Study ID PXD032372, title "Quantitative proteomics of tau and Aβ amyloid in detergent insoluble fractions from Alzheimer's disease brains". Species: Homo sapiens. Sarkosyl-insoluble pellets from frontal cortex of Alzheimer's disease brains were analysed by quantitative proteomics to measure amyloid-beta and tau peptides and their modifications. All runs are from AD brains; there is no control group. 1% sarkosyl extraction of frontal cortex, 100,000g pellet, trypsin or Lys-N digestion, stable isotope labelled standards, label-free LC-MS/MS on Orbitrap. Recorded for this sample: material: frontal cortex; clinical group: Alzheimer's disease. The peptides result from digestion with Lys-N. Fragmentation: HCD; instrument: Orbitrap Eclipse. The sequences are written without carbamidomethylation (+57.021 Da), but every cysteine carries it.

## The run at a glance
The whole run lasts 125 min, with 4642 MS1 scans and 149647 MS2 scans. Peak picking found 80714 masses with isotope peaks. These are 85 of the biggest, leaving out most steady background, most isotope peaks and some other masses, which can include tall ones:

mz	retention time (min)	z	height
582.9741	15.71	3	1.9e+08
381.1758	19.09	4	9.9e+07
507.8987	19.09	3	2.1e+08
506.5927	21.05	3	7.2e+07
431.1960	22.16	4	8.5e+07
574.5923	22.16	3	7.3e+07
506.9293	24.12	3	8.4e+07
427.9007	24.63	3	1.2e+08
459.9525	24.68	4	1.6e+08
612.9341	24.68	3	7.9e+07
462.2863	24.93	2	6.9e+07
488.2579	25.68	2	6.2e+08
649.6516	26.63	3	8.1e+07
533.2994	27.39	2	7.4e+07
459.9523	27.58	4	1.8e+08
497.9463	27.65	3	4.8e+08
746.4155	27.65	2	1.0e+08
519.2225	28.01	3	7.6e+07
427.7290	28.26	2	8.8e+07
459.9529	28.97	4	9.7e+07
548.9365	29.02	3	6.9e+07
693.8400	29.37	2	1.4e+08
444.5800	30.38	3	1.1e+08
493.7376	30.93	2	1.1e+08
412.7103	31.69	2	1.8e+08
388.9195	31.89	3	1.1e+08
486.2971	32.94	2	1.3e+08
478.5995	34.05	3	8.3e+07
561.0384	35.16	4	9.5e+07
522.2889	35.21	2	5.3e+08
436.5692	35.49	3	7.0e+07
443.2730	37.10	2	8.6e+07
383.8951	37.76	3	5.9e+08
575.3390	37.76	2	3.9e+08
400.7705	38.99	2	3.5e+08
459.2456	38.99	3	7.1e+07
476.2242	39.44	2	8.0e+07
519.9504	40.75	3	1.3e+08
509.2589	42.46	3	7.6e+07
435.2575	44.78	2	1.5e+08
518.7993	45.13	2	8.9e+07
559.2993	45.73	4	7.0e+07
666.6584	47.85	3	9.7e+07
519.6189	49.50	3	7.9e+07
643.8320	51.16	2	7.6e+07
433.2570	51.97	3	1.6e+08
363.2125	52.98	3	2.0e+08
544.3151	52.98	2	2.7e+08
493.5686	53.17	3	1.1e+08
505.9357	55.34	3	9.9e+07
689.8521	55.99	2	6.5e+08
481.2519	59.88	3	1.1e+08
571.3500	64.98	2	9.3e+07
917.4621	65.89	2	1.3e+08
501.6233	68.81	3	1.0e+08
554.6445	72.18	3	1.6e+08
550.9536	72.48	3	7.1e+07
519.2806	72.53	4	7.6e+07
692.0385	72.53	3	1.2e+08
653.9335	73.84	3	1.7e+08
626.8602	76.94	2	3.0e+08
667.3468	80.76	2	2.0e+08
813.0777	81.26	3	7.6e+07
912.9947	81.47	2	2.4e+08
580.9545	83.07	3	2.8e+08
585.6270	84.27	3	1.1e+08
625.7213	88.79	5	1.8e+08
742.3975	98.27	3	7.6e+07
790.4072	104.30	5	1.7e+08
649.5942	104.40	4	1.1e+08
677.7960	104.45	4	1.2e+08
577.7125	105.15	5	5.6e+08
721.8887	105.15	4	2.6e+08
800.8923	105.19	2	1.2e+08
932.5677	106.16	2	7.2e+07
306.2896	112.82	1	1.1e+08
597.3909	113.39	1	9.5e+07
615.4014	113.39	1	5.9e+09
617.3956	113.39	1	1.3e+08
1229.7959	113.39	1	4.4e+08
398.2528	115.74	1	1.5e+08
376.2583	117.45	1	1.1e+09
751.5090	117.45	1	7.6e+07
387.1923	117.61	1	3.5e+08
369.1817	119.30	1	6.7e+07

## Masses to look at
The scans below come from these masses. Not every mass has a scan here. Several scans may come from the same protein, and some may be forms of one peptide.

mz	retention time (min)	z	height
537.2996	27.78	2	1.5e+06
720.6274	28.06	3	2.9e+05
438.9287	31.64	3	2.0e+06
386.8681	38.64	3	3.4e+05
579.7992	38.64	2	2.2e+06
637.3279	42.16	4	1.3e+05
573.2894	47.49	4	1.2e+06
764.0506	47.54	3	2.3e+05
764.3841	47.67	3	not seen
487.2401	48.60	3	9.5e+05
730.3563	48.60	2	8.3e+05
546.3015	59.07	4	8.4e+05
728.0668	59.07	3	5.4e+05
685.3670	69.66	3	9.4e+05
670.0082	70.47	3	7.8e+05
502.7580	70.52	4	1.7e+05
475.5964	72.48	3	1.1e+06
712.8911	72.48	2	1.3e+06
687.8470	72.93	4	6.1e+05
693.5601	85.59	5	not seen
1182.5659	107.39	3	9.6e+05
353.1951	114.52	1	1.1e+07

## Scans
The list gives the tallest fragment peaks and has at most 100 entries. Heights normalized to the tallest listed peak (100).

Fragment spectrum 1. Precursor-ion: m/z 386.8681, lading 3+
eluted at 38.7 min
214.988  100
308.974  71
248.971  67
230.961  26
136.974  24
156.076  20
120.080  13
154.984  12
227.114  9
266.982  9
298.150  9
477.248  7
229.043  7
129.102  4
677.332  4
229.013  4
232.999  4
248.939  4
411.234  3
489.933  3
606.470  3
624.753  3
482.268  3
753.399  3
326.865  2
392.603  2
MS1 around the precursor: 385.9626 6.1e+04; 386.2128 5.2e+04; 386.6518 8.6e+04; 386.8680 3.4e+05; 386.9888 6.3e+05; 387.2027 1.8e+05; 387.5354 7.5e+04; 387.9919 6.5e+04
What it could be:
1) KSNFAEALAAH: 0.99
From: Protein disulfide-isomerase (P4HB, P07237)
Peak annotations: 120.080 imm. F | 156.076 y1 | 227.114 y2 | 298.150 y3 | 411.234 y4 | 477.248 b4 | 482.268 y5 | 677.332 b6

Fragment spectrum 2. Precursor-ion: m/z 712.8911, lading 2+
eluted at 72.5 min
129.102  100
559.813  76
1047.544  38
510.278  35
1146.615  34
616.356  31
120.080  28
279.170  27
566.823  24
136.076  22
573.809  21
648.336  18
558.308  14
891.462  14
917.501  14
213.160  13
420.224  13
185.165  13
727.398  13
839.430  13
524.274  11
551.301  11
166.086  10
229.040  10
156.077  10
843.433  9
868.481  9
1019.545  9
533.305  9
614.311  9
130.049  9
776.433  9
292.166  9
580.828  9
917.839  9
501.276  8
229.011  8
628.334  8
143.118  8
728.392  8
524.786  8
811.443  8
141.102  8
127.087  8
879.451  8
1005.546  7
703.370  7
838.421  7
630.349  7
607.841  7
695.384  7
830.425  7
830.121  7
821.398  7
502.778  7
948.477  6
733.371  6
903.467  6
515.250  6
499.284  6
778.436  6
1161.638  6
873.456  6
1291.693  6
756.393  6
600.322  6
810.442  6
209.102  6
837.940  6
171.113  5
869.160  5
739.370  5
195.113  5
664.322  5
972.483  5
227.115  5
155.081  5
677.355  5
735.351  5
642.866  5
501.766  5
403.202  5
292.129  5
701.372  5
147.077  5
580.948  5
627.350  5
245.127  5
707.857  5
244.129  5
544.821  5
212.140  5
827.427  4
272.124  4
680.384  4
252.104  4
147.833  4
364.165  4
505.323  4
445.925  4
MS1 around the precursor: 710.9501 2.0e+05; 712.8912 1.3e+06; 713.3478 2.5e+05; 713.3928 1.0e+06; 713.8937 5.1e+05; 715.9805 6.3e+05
What it could be:
1) KYQLDKDGVVLF: 0.99
From: Protein disulfide-isomerase (P4HB, P07237)
Peak annotations: 120.080 imm. F | 136.076 imm. Y | 166.086 y1 | 272.124 int. DGV | 279.170 y2 | 292.166 b2 | 403.202 b3-NH3 | 420.224 b3 | 524.274 b9²⁺ | 533.305 b4 | 558.308 y10-H2O²⁺ | 573.809 b10²⁺ | 630.349 b11²⁺ | 648.336 b5 | 776.433 b6 | 873.456 b7-H2O | 891.462 b7 | 948.477 b8 | 1005.546 y9 | 1019.545 a9 | 1047.544 b9 | 1146.615 b10

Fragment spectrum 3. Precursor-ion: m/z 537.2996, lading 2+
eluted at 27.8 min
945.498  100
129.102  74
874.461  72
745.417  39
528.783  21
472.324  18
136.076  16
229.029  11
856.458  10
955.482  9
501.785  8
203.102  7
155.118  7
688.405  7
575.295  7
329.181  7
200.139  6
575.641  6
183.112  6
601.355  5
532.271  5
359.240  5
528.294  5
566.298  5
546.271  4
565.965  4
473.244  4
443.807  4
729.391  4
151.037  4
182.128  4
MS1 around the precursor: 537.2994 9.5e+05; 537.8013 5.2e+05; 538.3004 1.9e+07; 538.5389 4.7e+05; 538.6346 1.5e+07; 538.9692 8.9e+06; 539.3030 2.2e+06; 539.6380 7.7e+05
What it could be:
1) KAEGSEIRLA: 0.99
From: Protein disulfide-isomerase (P4HB, P07237)
Peak annotations: 182.128 b2-H2O | 183.112 b2-NH3 | 200.139 b2 | 329.181 b3 | 359.240 y3 | 472.324 y4 | 528.294 p-H2O²⁺ | 528.783 p-NH3²⁺ | 688.405 y6 | 745.417 y7 | 856.458 y8-H2O | 874.461 y8 | 945.498 y9

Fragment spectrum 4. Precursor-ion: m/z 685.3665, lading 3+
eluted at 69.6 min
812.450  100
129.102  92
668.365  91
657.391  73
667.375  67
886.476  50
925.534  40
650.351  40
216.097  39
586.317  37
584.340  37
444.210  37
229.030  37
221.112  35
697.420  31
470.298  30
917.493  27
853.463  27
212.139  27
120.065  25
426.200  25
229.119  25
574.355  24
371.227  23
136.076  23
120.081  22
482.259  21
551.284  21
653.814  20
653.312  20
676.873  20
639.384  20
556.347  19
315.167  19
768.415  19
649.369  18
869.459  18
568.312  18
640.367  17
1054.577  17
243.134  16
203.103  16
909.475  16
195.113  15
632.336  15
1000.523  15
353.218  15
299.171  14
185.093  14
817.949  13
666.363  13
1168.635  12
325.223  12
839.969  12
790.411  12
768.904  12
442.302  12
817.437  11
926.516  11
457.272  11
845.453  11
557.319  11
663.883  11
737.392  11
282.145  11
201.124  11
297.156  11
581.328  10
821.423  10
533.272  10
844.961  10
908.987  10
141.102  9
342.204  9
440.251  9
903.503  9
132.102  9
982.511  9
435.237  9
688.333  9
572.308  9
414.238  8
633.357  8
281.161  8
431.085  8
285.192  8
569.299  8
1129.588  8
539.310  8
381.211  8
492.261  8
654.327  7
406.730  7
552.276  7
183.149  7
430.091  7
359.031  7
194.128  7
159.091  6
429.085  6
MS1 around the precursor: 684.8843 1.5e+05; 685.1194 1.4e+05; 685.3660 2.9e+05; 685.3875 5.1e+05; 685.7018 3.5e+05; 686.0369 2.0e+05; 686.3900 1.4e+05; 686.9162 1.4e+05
What it could be:
1) KGVEGLIDIENPNRVAQTT: 0.99
From: 28 kDa heat- and acid-stable phosphoprotein (PDAP1, Q13442)
Peak annotations: 120.065 y1 | 203.103 y2-H2O | 221.112 y2 | 285.192 b3 | 299.171 int. VAQ | 342.204 int. LID | 406.730 b8²⁺ | 414.238 b4 | 556.347 a6 | 584.340 b6 | 697.420 b7 | 768.415 b14²⁺ | 812.450 b8 | 817.949 b15²⁺ | 844.961 b16-NH3²⁺ | 853.463 b16²⁺ | 886.476 y8 | 908.987 b17-NH3²⁺ | 917.493 b17²⁺ | 925.534 b9 | 982.511 y9-H2O | 1000.523 y9 | 1054.577 b10

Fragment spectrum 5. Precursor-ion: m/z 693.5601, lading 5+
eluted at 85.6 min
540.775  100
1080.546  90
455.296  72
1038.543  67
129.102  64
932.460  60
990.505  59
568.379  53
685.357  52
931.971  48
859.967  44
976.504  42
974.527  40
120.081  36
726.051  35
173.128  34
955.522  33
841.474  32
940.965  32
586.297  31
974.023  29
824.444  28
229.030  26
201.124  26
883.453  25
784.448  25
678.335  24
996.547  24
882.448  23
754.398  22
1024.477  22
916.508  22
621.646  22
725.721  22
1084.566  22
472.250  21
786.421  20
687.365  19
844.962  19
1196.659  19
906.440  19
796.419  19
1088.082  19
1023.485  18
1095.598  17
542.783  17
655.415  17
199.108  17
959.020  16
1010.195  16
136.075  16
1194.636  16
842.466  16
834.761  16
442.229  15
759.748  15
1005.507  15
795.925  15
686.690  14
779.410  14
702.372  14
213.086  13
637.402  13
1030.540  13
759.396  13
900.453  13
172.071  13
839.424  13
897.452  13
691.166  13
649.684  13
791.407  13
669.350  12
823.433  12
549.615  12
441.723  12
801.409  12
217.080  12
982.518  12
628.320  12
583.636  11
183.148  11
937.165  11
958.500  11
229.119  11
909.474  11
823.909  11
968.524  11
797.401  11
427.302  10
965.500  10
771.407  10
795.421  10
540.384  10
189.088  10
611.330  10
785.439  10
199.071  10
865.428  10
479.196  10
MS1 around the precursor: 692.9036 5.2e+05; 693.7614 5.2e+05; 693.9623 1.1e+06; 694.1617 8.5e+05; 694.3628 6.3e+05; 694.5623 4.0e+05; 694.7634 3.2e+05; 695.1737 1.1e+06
What it could be: no peptide assigned

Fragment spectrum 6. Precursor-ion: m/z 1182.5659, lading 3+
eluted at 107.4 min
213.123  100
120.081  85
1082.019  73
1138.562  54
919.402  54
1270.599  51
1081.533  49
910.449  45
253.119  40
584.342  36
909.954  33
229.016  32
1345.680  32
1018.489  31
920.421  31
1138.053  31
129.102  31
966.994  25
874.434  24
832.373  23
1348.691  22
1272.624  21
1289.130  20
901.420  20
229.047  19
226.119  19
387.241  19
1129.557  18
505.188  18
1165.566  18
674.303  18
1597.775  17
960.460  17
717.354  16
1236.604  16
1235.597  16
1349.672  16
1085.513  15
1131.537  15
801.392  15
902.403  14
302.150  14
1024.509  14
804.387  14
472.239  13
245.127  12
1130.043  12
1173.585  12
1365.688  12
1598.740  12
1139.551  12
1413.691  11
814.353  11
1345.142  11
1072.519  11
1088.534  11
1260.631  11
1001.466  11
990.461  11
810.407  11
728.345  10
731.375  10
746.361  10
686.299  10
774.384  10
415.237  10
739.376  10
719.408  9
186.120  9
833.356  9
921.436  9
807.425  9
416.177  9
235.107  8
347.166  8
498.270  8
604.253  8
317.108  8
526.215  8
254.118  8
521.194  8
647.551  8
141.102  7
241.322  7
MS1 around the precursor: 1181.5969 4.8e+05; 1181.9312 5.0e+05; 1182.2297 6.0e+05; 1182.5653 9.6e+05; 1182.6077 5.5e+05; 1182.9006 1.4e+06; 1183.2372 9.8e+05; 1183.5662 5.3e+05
What it could be:
1) KDVESDSAKQFLQ[+0.9840]AAEAIDDIPFGITSNSDVFS: 0.85
2) KDVESDSAKQ[+0.9840]FLQAAEAIDDIPFGITSNSDVFS: 0.05
These differ only in where the modification sits.
From: Protein disulfide-isomerase (P4HB, P07237)
Peak annotations (best match): 120.081 imm. F | 226.119 b2-H2O | 235.107 y2-H2O | 253.119 y2 | 415.237 int. SAKQ | 472.239 b4 | 674.303 b6 | 739.376 b13²⁺ | 801.392 b15-H2O²⁺ | 804.387 a8 | 810.407 b15²⁺ | 814.353 b8-H2O | 832.373 b8 | 910.449 b17²⁺ | 960.460 b9 | 966.994 b18²⁺ | 1024.509 b19²⁺ | 1082.019 b20²⁺ | 1088.534 b10 | 1129.557 b21-H2O²⁺ | 1130.043 b21-NH3²⁺ | 1138.562 b21²⁺ | 1235.597 b11 | 1236.604 b11 isotope | 1260.631 b23²⁺ | 1270.599 y12 | 1289.130 b24²⁺ | 1345.680 b25²⁺ | 1348.691 b12 | 1365.688 y13-H2O | 1597.775 b30²⁺

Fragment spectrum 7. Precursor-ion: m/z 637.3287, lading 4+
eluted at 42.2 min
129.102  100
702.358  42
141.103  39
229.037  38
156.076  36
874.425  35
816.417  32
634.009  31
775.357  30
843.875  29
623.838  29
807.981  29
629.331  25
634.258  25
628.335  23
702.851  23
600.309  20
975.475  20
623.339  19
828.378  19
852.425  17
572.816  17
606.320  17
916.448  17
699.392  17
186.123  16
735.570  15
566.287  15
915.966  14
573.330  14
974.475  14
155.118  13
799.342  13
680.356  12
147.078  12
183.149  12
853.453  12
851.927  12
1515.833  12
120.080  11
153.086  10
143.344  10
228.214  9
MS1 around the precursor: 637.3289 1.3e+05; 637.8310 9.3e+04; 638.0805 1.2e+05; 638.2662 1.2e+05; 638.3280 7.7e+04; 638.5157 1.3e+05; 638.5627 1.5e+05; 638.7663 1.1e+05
What it could be:
1) KGRARQYTSPEEIDAQLQAEKQ: 0.90
From: 28 kDa heat- and acid-stable phosphoprotein (PDAP1, Q13442)
Peak annotations: 147.078 y1 | 186.123 b2 | 629.331 b11-NH3²⁺ | 702.358 b12²⁺ | 816.417 b14²⁺ | 851.927 b15²⁺ | 852.425 b15²⁺ isotope | 915.966 b16²⁺ | 916.448 y16-H2O²⁺

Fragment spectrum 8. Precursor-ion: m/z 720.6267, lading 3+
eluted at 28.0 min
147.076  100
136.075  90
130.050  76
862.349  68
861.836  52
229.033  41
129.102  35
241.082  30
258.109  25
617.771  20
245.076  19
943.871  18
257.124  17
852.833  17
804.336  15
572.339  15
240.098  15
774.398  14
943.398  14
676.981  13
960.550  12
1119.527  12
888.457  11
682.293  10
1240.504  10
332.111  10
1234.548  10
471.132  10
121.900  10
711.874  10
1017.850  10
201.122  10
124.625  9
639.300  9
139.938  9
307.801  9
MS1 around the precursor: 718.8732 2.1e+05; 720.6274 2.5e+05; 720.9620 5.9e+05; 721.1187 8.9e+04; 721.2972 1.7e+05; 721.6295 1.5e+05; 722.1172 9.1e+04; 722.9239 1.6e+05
What it could be:
1) KKSLDSDESEDEEDDYQQ: 0.99
From: 28 kDa heat- and acid-stable phosphoprotein (PDAP1, Q13442)
Peak annotations: 129.102 b2²⁺ | 130.050 y1-NH3 | 136.075 imm. Y | 147.076 y1 | 201.122 int. SL | 245.076 int. DE | 257.124 y2-H2O | 258.109 y2-NH3 | 332.111 int. SDE | 572.339 b5 | 617.771 b11²⁺ | 682.293 b12²⁺ | 774.398 b7 | 804.336 b14²⁺ | 852.833 b15-H2O²⁺ | 861.836 b15²⁺ | 1119.527 b10 | 1234.548 b11

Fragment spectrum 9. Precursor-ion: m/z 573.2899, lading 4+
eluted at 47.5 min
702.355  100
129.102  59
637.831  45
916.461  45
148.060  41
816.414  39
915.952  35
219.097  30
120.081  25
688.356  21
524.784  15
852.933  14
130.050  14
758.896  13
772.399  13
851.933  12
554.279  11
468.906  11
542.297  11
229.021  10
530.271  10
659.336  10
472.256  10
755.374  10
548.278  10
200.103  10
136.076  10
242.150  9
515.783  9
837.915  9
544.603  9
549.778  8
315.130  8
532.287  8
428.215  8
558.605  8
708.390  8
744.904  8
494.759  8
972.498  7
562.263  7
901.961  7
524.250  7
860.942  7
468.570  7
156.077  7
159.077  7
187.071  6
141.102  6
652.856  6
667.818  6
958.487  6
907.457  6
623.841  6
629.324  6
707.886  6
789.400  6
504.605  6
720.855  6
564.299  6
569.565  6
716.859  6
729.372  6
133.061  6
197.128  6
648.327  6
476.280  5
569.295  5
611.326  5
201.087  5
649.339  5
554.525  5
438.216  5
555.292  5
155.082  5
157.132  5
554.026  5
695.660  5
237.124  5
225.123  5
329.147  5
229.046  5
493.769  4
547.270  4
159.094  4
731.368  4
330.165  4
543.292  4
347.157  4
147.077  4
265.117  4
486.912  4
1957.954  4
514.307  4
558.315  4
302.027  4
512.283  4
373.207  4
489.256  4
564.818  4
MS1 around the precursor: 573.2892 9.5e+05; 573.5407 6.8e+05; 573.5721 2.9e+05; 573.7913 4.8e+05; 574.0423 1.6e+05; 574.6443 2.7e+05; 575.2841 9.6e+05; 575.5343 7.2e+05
Relative to scan 7, this peptide measures about 256.16 Da lighter. The peaks in common include scan 7's b12²⁺, b14²⁺, b15²⁺ and b16²⁺.
What it could be:
1) KGRARQYTSPEEIDAQLQAE: 0.99
From: 28 kDa heat- and acid-stable phosphoprotein (PDAP1, Q13442)
Peak annotations: 130.050 y1-H2O | 136.076 imm. Y | 148.060 y1 | 159.077 int. DA-CO | 187.071 int. DA | 200.103 int. AQ | 201.087 y2-H2O | 219.097 y2 | 237.124 int. YT-CO | 242.150 int. QL | 265.117 int. YT | 315.130 int. DAQ | 329.147 y3-H2O | 347.157 y3 | 428.215 int. IDAQ | 468.570 b12³⁺ | 468.906 b12³⁺ isotope | 472.256 b8-H2O²⁺ | 515.783 b9-H2O²⁺ | 524.784 b9²⁺ | 544.603 b14³⁺ | 564.299 b10-H2O²⁺ | 629.324 b11-NH3²⁺ | 637.831 b11²⁺ | 659.336 y6 | 702.355 b12²⁺ | 758.896 b13²⁺ | 816.414 b14²⁺ | 851.933 b15²⁺ | 907.457 b16-NH3²⁺ | 915.952 b16²⁺ | 916.461 b16²⁺ isotope | 972.498 b17²⁺

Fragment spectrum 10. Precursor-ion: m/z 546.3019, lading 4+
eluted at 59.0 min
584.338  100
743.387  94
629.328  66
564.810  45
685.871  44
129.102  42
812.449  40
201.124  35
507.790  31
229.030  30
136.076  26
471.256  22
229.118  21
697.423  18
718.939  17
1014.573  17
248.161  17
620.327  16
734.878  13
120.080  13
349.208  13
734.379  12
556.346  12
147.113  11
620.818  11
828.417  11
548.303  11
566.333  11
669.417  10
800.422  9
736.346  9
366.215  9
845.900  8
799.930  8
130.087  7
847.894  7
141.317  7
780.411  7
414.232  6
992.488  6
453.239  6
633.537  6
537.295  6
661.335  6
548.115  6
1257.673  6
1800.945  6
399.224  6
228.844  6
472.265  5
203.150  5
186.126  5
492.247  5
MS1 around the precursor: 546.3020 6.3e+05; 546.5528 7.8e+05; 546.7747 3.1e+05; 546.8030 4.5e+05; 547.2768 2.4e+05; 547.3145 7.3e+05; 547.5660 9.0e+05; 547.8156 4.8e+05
Against scan 4, the neutral mass is about 128.10 Da heavier. The peaks in common include scan 4's b4, b6, b7 and b8. Shifted by that mass: scan 4's y1 to 248.161 (y2 here), y2 to 349.208 (y3 here), y8 to 1014.573 (y9 here).
What it could be:
1) KGVEGLIDIENPNRVAQTTK: 0.99
From: 28 kDa heat- and acid-stable phosphoprotein (PDAP1, Q13442)
Peak annotations: 129.102 y1-H2O | 130.087 y1-NH3 | 147.113 y1 | 186.126 b2 | 201.124 int. VE-CO | 229.118 int. VE | 248.161 y2 | 349.208 y3 | 399.224 int. VEGL | 414.232 b4 | 453.239 b5-H2O | 471.256 b5 | 507.790 y9²⁺ | 548.303 y5 | 556.346 a6 | 564.810 y10²⁺ | 566.333 b6-H2O | 584.338 b6 | 620.327 y11-H2O²⁺ | 620.818 y11-NH3²⁺ | 629.328 y11²⁺ | 685.871 y12²⁺ | 697.423 b7 | 734.379 y13-H2O²⁺ | 734.878 y13-NH3²⁺ | 743.387 y13²⁺ | 799.930 y14²⁺ | 812.449 b8 | 1014.573 y9 | 1257.673 y11

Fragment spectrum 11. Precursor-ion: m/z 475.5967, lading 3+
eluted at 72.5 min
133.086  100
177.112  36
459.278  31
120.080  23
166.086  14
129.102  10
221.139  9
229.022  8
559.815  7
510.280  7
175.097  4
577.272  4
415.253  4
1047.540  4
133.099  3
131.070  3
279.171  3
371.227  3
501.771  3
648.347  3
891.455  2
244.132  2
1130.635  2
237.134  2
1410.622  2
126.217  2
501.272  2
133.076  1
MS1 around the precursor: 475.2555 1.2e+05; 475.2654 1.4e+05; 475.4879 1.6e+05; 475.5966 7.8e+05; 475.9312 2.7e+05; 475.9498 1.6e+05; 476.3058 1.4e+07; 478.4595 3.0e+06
Same neutral mass as scan 2, in a different charge state and at about the same time. The peaks in common include scan 2's b5, b7, b9, y1 and y2.
What it could be:
1) KYQLDKDGVVLF: 0.90
From: Protein disulfide-isomerase (P4HB, P07237)
Peak annotations: 120.080 imm. F | 166.086 y1 | 279.171 y2 | 648.347 b5 | 891.455 b7 | 1047.540 b9

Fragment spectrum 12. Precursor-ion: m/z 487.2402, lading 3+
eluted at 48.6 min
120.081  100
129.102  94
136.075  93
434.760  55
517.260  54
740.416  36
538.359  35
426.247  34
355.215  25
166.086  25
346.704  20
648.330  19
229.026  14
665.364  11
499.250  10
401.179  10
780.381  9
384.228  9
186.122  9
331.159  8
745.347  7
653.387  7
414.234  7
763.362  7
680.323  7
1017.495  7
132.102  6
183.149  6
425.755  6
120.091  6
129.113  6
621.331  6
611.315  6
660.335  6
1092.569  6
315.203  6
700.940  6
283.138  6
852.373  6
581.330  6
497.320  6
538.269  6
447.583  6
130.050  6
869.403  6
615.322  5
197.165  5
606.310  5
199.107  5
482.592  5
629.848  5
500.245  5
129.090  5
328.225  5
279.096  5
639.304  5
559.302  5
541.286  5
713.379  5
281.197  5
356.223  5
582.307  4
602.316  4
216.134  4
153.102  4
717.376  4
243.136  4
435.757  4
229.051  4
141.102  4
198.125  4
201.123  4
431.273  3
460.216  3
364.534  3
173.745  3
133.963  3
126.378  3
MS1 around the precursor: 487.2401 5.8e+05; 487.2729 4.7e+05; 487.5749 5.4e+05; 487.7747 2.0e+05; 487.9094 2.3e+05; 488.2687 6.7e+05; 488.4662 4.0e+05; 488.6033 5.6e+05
What it could be:
1) KSVSDYDGKLSNF: 0.99
From: Protein disulfide-isomerase (P4HB, P07237)
Peak annotations: 120.081 imm. F | 136.075 imm. Y | 166.086 y1 | 198.125 b2-H2O | 199.107 b2-NH3 | 216.134 b2 | 315.203 b3 | 384.228 b4-H2O | 414.234 int. DGKL | 499.250 b5-H2O | 517.260 b5 | 538.269 b10-H2O²⁺ | 639.304 b12-NH3²⁺ | 648.330 y6-NH3 | 665.364 y6 | 680.323 b6 | 763.362 y7-NH3 | 780.381 y7 | 852.373 b8

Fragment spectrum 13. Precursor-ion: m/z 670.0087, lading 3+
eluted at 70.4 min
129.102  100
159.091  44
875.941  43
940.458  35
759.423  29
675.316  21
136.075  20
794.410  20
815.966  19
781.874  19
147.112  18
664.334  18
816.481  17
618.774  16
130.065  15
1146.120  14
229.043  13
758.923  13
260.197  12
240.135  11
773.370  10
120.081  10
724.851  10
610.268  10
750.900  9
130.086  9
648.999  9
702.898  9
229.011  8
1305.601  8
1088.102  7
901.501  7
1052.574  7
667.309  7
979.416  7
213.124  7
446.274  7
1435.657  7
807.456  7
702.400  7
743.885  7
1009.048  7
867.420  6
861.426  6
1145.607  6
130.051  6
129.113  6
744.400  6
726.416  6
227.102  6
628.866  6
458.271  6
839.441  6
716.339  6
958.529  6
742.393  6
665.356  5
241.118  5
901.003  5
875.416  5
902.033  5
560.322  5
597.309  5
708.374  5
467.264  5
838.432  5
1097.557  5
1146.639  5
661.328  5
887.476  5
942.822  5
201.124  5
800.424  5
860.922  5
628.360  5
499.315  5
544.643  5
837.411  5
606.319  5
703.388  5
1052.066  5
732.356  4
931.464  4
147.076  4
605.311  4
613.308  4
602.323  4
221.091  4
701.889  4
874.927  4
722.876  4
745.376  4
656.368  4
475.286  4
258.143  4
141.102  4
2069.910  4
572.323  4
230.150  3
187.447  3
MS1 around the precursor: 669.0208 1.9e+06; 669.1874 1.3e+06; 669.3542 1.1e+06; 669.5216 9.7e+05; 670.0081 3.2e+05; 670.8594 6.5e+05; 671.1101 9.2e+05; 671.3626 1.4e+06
What it could be:
1) KEYTAGREADDIVNWLK: 0.99
From: Protein disulfide-isomerase (P4HB, P07237)
Peak annotations: 129.102 y1-H2O | 129.113 imm. R | 130.086 y1-NH3 | 136.075 imm. Y | 147.112 y1 | 159.091 imm. W | 230.150 a2 | 240.135 b2-H2O | 241.118 b2-NH3 | 258.143 b2 | 260.197 y2 | 446.274 y3 | 560.322 y4 | 610.268 b11-NH3²⁺ | 618.774 b11²⁺ | 664.334 p-NH3³⁺ | 675.316 b12²⁺ | 708.374 y12²⁺ | 716.339 b13-NH3²⁺ | 724.851 b13²⁺ | 743.885 y13²⁺ | 773.370 b14-NH3²⁺ | 781.874 b14²⁺ | 794.410 y14²⁺ | 867.420 y15-NH3²⁺ | 874.927 b15²⁺ | 875.941 y15²⁺ | 931.464 b16²⁺ | 940.458 y16²⁺

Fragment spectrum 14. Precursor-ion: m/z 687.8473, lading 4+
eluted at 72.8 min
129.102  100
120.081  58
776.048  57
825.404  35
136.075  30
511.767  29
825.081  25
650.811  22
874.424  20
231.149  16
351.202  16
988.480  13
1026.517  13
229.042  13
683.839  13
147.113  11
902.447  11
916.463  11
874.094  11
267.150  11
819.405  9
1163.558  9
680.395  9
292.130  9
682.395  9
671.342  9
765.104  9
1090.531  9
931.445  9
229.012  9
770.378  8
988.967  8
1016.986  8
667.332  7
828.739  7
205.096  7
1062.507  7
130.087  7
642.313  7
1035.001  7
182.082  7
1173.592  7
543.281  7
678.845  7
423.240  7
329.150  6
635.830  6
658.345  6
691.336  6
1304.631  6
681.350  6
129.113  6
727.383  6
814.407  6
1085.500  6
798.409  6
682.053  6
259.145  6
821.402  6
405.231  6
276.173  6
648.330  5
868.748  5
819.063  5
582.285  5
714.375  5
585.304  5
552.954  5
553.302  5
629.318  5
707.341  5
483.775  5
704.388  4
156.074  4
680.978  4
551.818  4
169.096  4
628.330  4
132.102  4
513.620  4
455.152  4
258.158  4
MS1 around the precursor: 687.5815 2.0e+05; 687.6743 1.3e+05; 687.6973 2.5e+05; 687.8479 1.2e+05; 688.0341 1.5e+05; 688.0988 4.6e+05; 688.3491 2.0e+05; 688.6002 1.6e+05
What it could be:
1) KFFPASADRTVIDYN[+0.9840]GERTLDGFK: 0.85
2) anything else: 0.15
From: Protein disulfide-isomerase (P4HB, P07237)
Peak annotations: 120.081 imm. F | 129.102 y1-H2O | 129.113 imm. R | 130.087 y1-NH3 | 136.075 imm. Y | 147.113 y1 | 258.158 b2-H2O | 259.145 b2-NH3 | 276.173 b2 | 351.202 y3 | 405.231 b3-H2O | 423.240 b3 | 511.767 y9²⁺ | 543.281 y14³⁺ | 582.285 y21⁴⁺ | 650.811 y11²⁺ | 667.332 y17³⁺ | 776.048 y21³⁺ | 814.407 y14²⁺ | 819.063 b22³⁺ | 825.081 y22³⁺ | 874.094 y23³⁺ | 874.424 y23³⁺ isotope | 1035.001 b18²⁺ | 1163.558 y21²⁺

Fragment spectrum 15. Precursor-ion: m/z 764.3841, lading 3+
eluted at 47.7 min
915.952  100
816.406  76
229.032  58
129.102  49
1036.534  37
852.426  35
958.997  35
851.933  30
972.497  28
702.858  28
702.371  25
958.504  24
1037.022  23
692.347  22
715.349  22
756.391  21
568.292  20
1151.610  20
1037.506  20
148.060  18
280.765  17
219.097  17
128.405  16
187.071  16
What it could be:
1) KGRARQYTSPEEIDAQLQAE selected as M+1: 0.90
From: 28 kDa heat- and acid-stable phosphoprotein (PDAP1, Q13442)
Peak annotations: 148.060 y1 | 187.071 int. DA | 219.097 y2 | 816.406 b14²⁺ | 851.933 b15²⁺ | 915.952 b16²⁺ | 972.497 b17²⁺ | 1036.534 b18²⁺

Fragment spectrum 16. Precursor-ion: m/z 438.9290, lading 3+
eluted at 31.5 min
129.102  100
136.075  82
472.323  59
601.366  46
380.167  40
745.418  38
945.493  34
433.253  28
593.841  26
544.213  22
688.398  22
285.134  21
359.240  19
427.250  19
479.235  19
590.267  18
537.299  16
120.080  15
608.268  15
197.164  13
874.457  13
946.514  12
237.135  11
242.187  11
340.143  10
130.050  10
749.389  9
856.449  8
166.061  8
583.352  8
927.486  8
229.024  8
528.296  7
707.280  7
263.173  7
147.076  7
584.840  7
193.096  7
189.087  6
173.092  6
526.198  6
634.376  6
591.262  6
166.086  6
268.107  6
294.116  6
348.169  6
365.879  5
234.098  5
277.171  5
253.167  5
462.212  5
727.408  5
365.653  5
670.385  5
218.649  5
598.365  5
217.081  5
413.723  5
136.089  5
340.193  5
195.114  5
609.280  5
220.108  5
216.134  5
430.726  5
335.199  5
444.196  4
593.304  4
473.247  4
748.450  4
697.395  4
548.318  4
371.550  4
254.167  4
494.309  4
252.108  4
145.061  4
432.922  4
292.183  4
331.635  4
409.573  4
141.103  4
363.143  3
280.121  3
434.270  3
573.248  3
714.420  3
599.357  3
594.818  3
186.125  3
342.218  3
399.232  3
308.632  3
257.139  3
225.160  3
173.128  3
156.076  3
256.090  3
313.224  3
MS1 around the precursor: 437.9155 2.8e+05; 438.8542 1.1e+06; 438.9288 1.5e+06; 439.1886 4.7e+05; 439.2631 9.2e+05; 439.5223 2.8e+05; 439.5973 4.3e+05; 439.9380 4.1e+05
Relative to scan 3, this peptide measures about 241.18 Da heavier. Recurring here: scan 3's y3, y4, y6, y7, y8 and y9.
What it could be:
1) KLKAEGSEIRLA: 0.99
From: Protein disulfide-isomerase (P4HB, P07237)
Peak annotations: 225.160 b2-NH3 | 242.187 b2 | 277.171 b5-NH3²⁺ | 292.183 y5-H2O²⁺ | 313.224 int. LKA | 342.218 y3-NH3 | 359.240 y3 | 399.232 int. EIR | 413.723 b8-NH3²⁺ | 432.922 p-H2O³⁺ | 433.253 p-NH3³⁺ | 472.323 y4 | 473.247 y9²⁺ | 528.296 y10-H2O²⁺ | 537.299 y10²⁺ | 548.318 b10-NH3²⁺ | 583.352 y5-H2O | 584.840 y11-H2O²⁺ | 593.841 y11²⁺ | 601.366 y5 | 670.385 y6-H2O | 688.398 y6 | 697.395 b7-NH3 | 714.420 b7 | 727.408 y7-H2O | 745.418 y7 | 856.449 y8-H2O | 874.457 y8 | 927.486 y9-H2O | 945.493 y9

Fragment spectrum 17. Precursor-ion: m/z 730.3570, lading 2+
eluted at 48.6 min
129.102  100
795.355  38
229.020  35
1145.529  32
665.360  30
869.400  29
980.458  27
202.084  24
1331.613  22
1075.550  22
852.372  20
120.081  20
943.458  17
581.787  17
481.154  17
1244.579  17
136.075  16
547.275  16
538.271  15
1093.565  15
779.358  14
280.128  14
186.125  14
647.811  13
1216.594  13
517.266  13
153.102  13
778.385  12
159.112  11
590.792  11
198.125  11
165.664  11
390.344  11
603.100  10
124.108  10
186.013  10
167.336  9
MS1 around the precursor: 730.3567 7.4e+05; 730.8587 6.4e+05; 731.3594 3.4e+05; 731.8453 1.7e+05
The same neutral mass as scan 12, at another charge and at about the same time. Shared peaks include that scan's b5, b8 and y6.
What it could be:
1) KSVSDYDGKLSNF: 0.99
From: Protein disulfide-isomerase (P4HB, P07237)
Peak annotations: 120.081 imm. F | 136.075 imm. Y | 186.125 int. GK | 198.125 b2-H2O | 202.084 int. SN | 280.128 y2 | 481.154 int. SDYD | 517.266 b5 | 538.271 b10-H2O²⁺ | 547.275 b10²⁺ | 581.787 b11-H2O²⁺ | 590.792 b11²⁺ | 647.811 b12²⁺ | 665.360 y6 | 795.355 b7 | 852.372 b8 | 943.458 y8 | 980.458 b9 | 1075.550 b10-H2O | 1093.565 b10 | 1145.529 y10 | 1244.579 y11 | 1331.613 y12

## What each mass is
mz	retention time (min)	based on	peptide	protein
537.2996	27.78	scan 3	KAEGSEIRLA	P4HB
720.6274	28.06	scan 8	KKSLDSDESEDEEDDYQQ	PDAP1
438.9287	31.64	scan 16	KLKAEGSEIRLA	P4HB
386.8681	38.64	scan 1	KSNFAEALAAH	P4HB
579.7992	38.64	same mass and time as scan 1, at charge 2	KSNFAEALAAH	P4HB
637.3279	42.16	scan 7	KGRARQYTSPEEIDAQLQAEKQ	PDAP1
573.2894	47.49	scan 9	KGRARQYTSPEEIDAQLQAE	PDAP1
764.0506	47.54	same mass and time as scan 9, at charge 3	KGRARQYTSPEEIDAQLQAE	PDAP1
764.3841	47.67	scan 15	KGRARQYTSPEEIDAQLQAE selected as M+1	PDAP1
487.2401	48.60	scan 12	KSVSDYDGKLSNF	P4HB
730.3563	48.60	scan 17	KSVSDYDGKLSNF	P4HB
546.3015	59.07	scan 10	KGVEGLIDIENPNRVAQTTK	PDAP1
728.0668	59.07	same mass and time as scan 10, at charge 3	KGVEGLIDIENPNRVAQTTK	PDAP1
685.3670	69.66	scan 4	KGVEGLIDIENPNRVAQTT	PDAP1
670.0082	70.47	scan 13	KEYTAGREADDIVNWLK	P4HB
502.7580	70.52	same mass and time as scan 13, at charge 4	KEYTAGREADDIVNWLK	P4HB
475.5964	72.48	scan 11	KYQLDKDGVVLF	P4HB
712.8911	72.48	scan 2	KYQLDKDGVVLF	P4HB
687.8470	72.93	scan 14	KFFPASADRTVIDYN[+0.9840]GERTLDGFK	P4HB
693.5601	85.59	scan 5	not assigned	-
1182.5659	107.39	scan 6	KDVESDSAKQFLQ[+0.9840]AAEAIDDIPFGITSNSDVFS (site uncertain)	P4HB
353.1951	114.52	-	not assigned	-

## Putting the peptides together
- Scans 1, 2, 3, 6, 11, 12, 13, 14, 16 and 17: 8 peptides of Protein disulfide-isomerase (P4HB, P07237). These scans cover residues 31-41, 69-80, 114-130, 162-206, 263-275 and 444-467 of its 508 residues.
- Scans 4, 7, 8, 9, 10 and 15: 5 peptides of 28 kDa heat- and acid-stable phosphoprotein (PDAP1, Q13442). These scans cover residues 11-32, 55-72 and 75-94 of its 181 residues.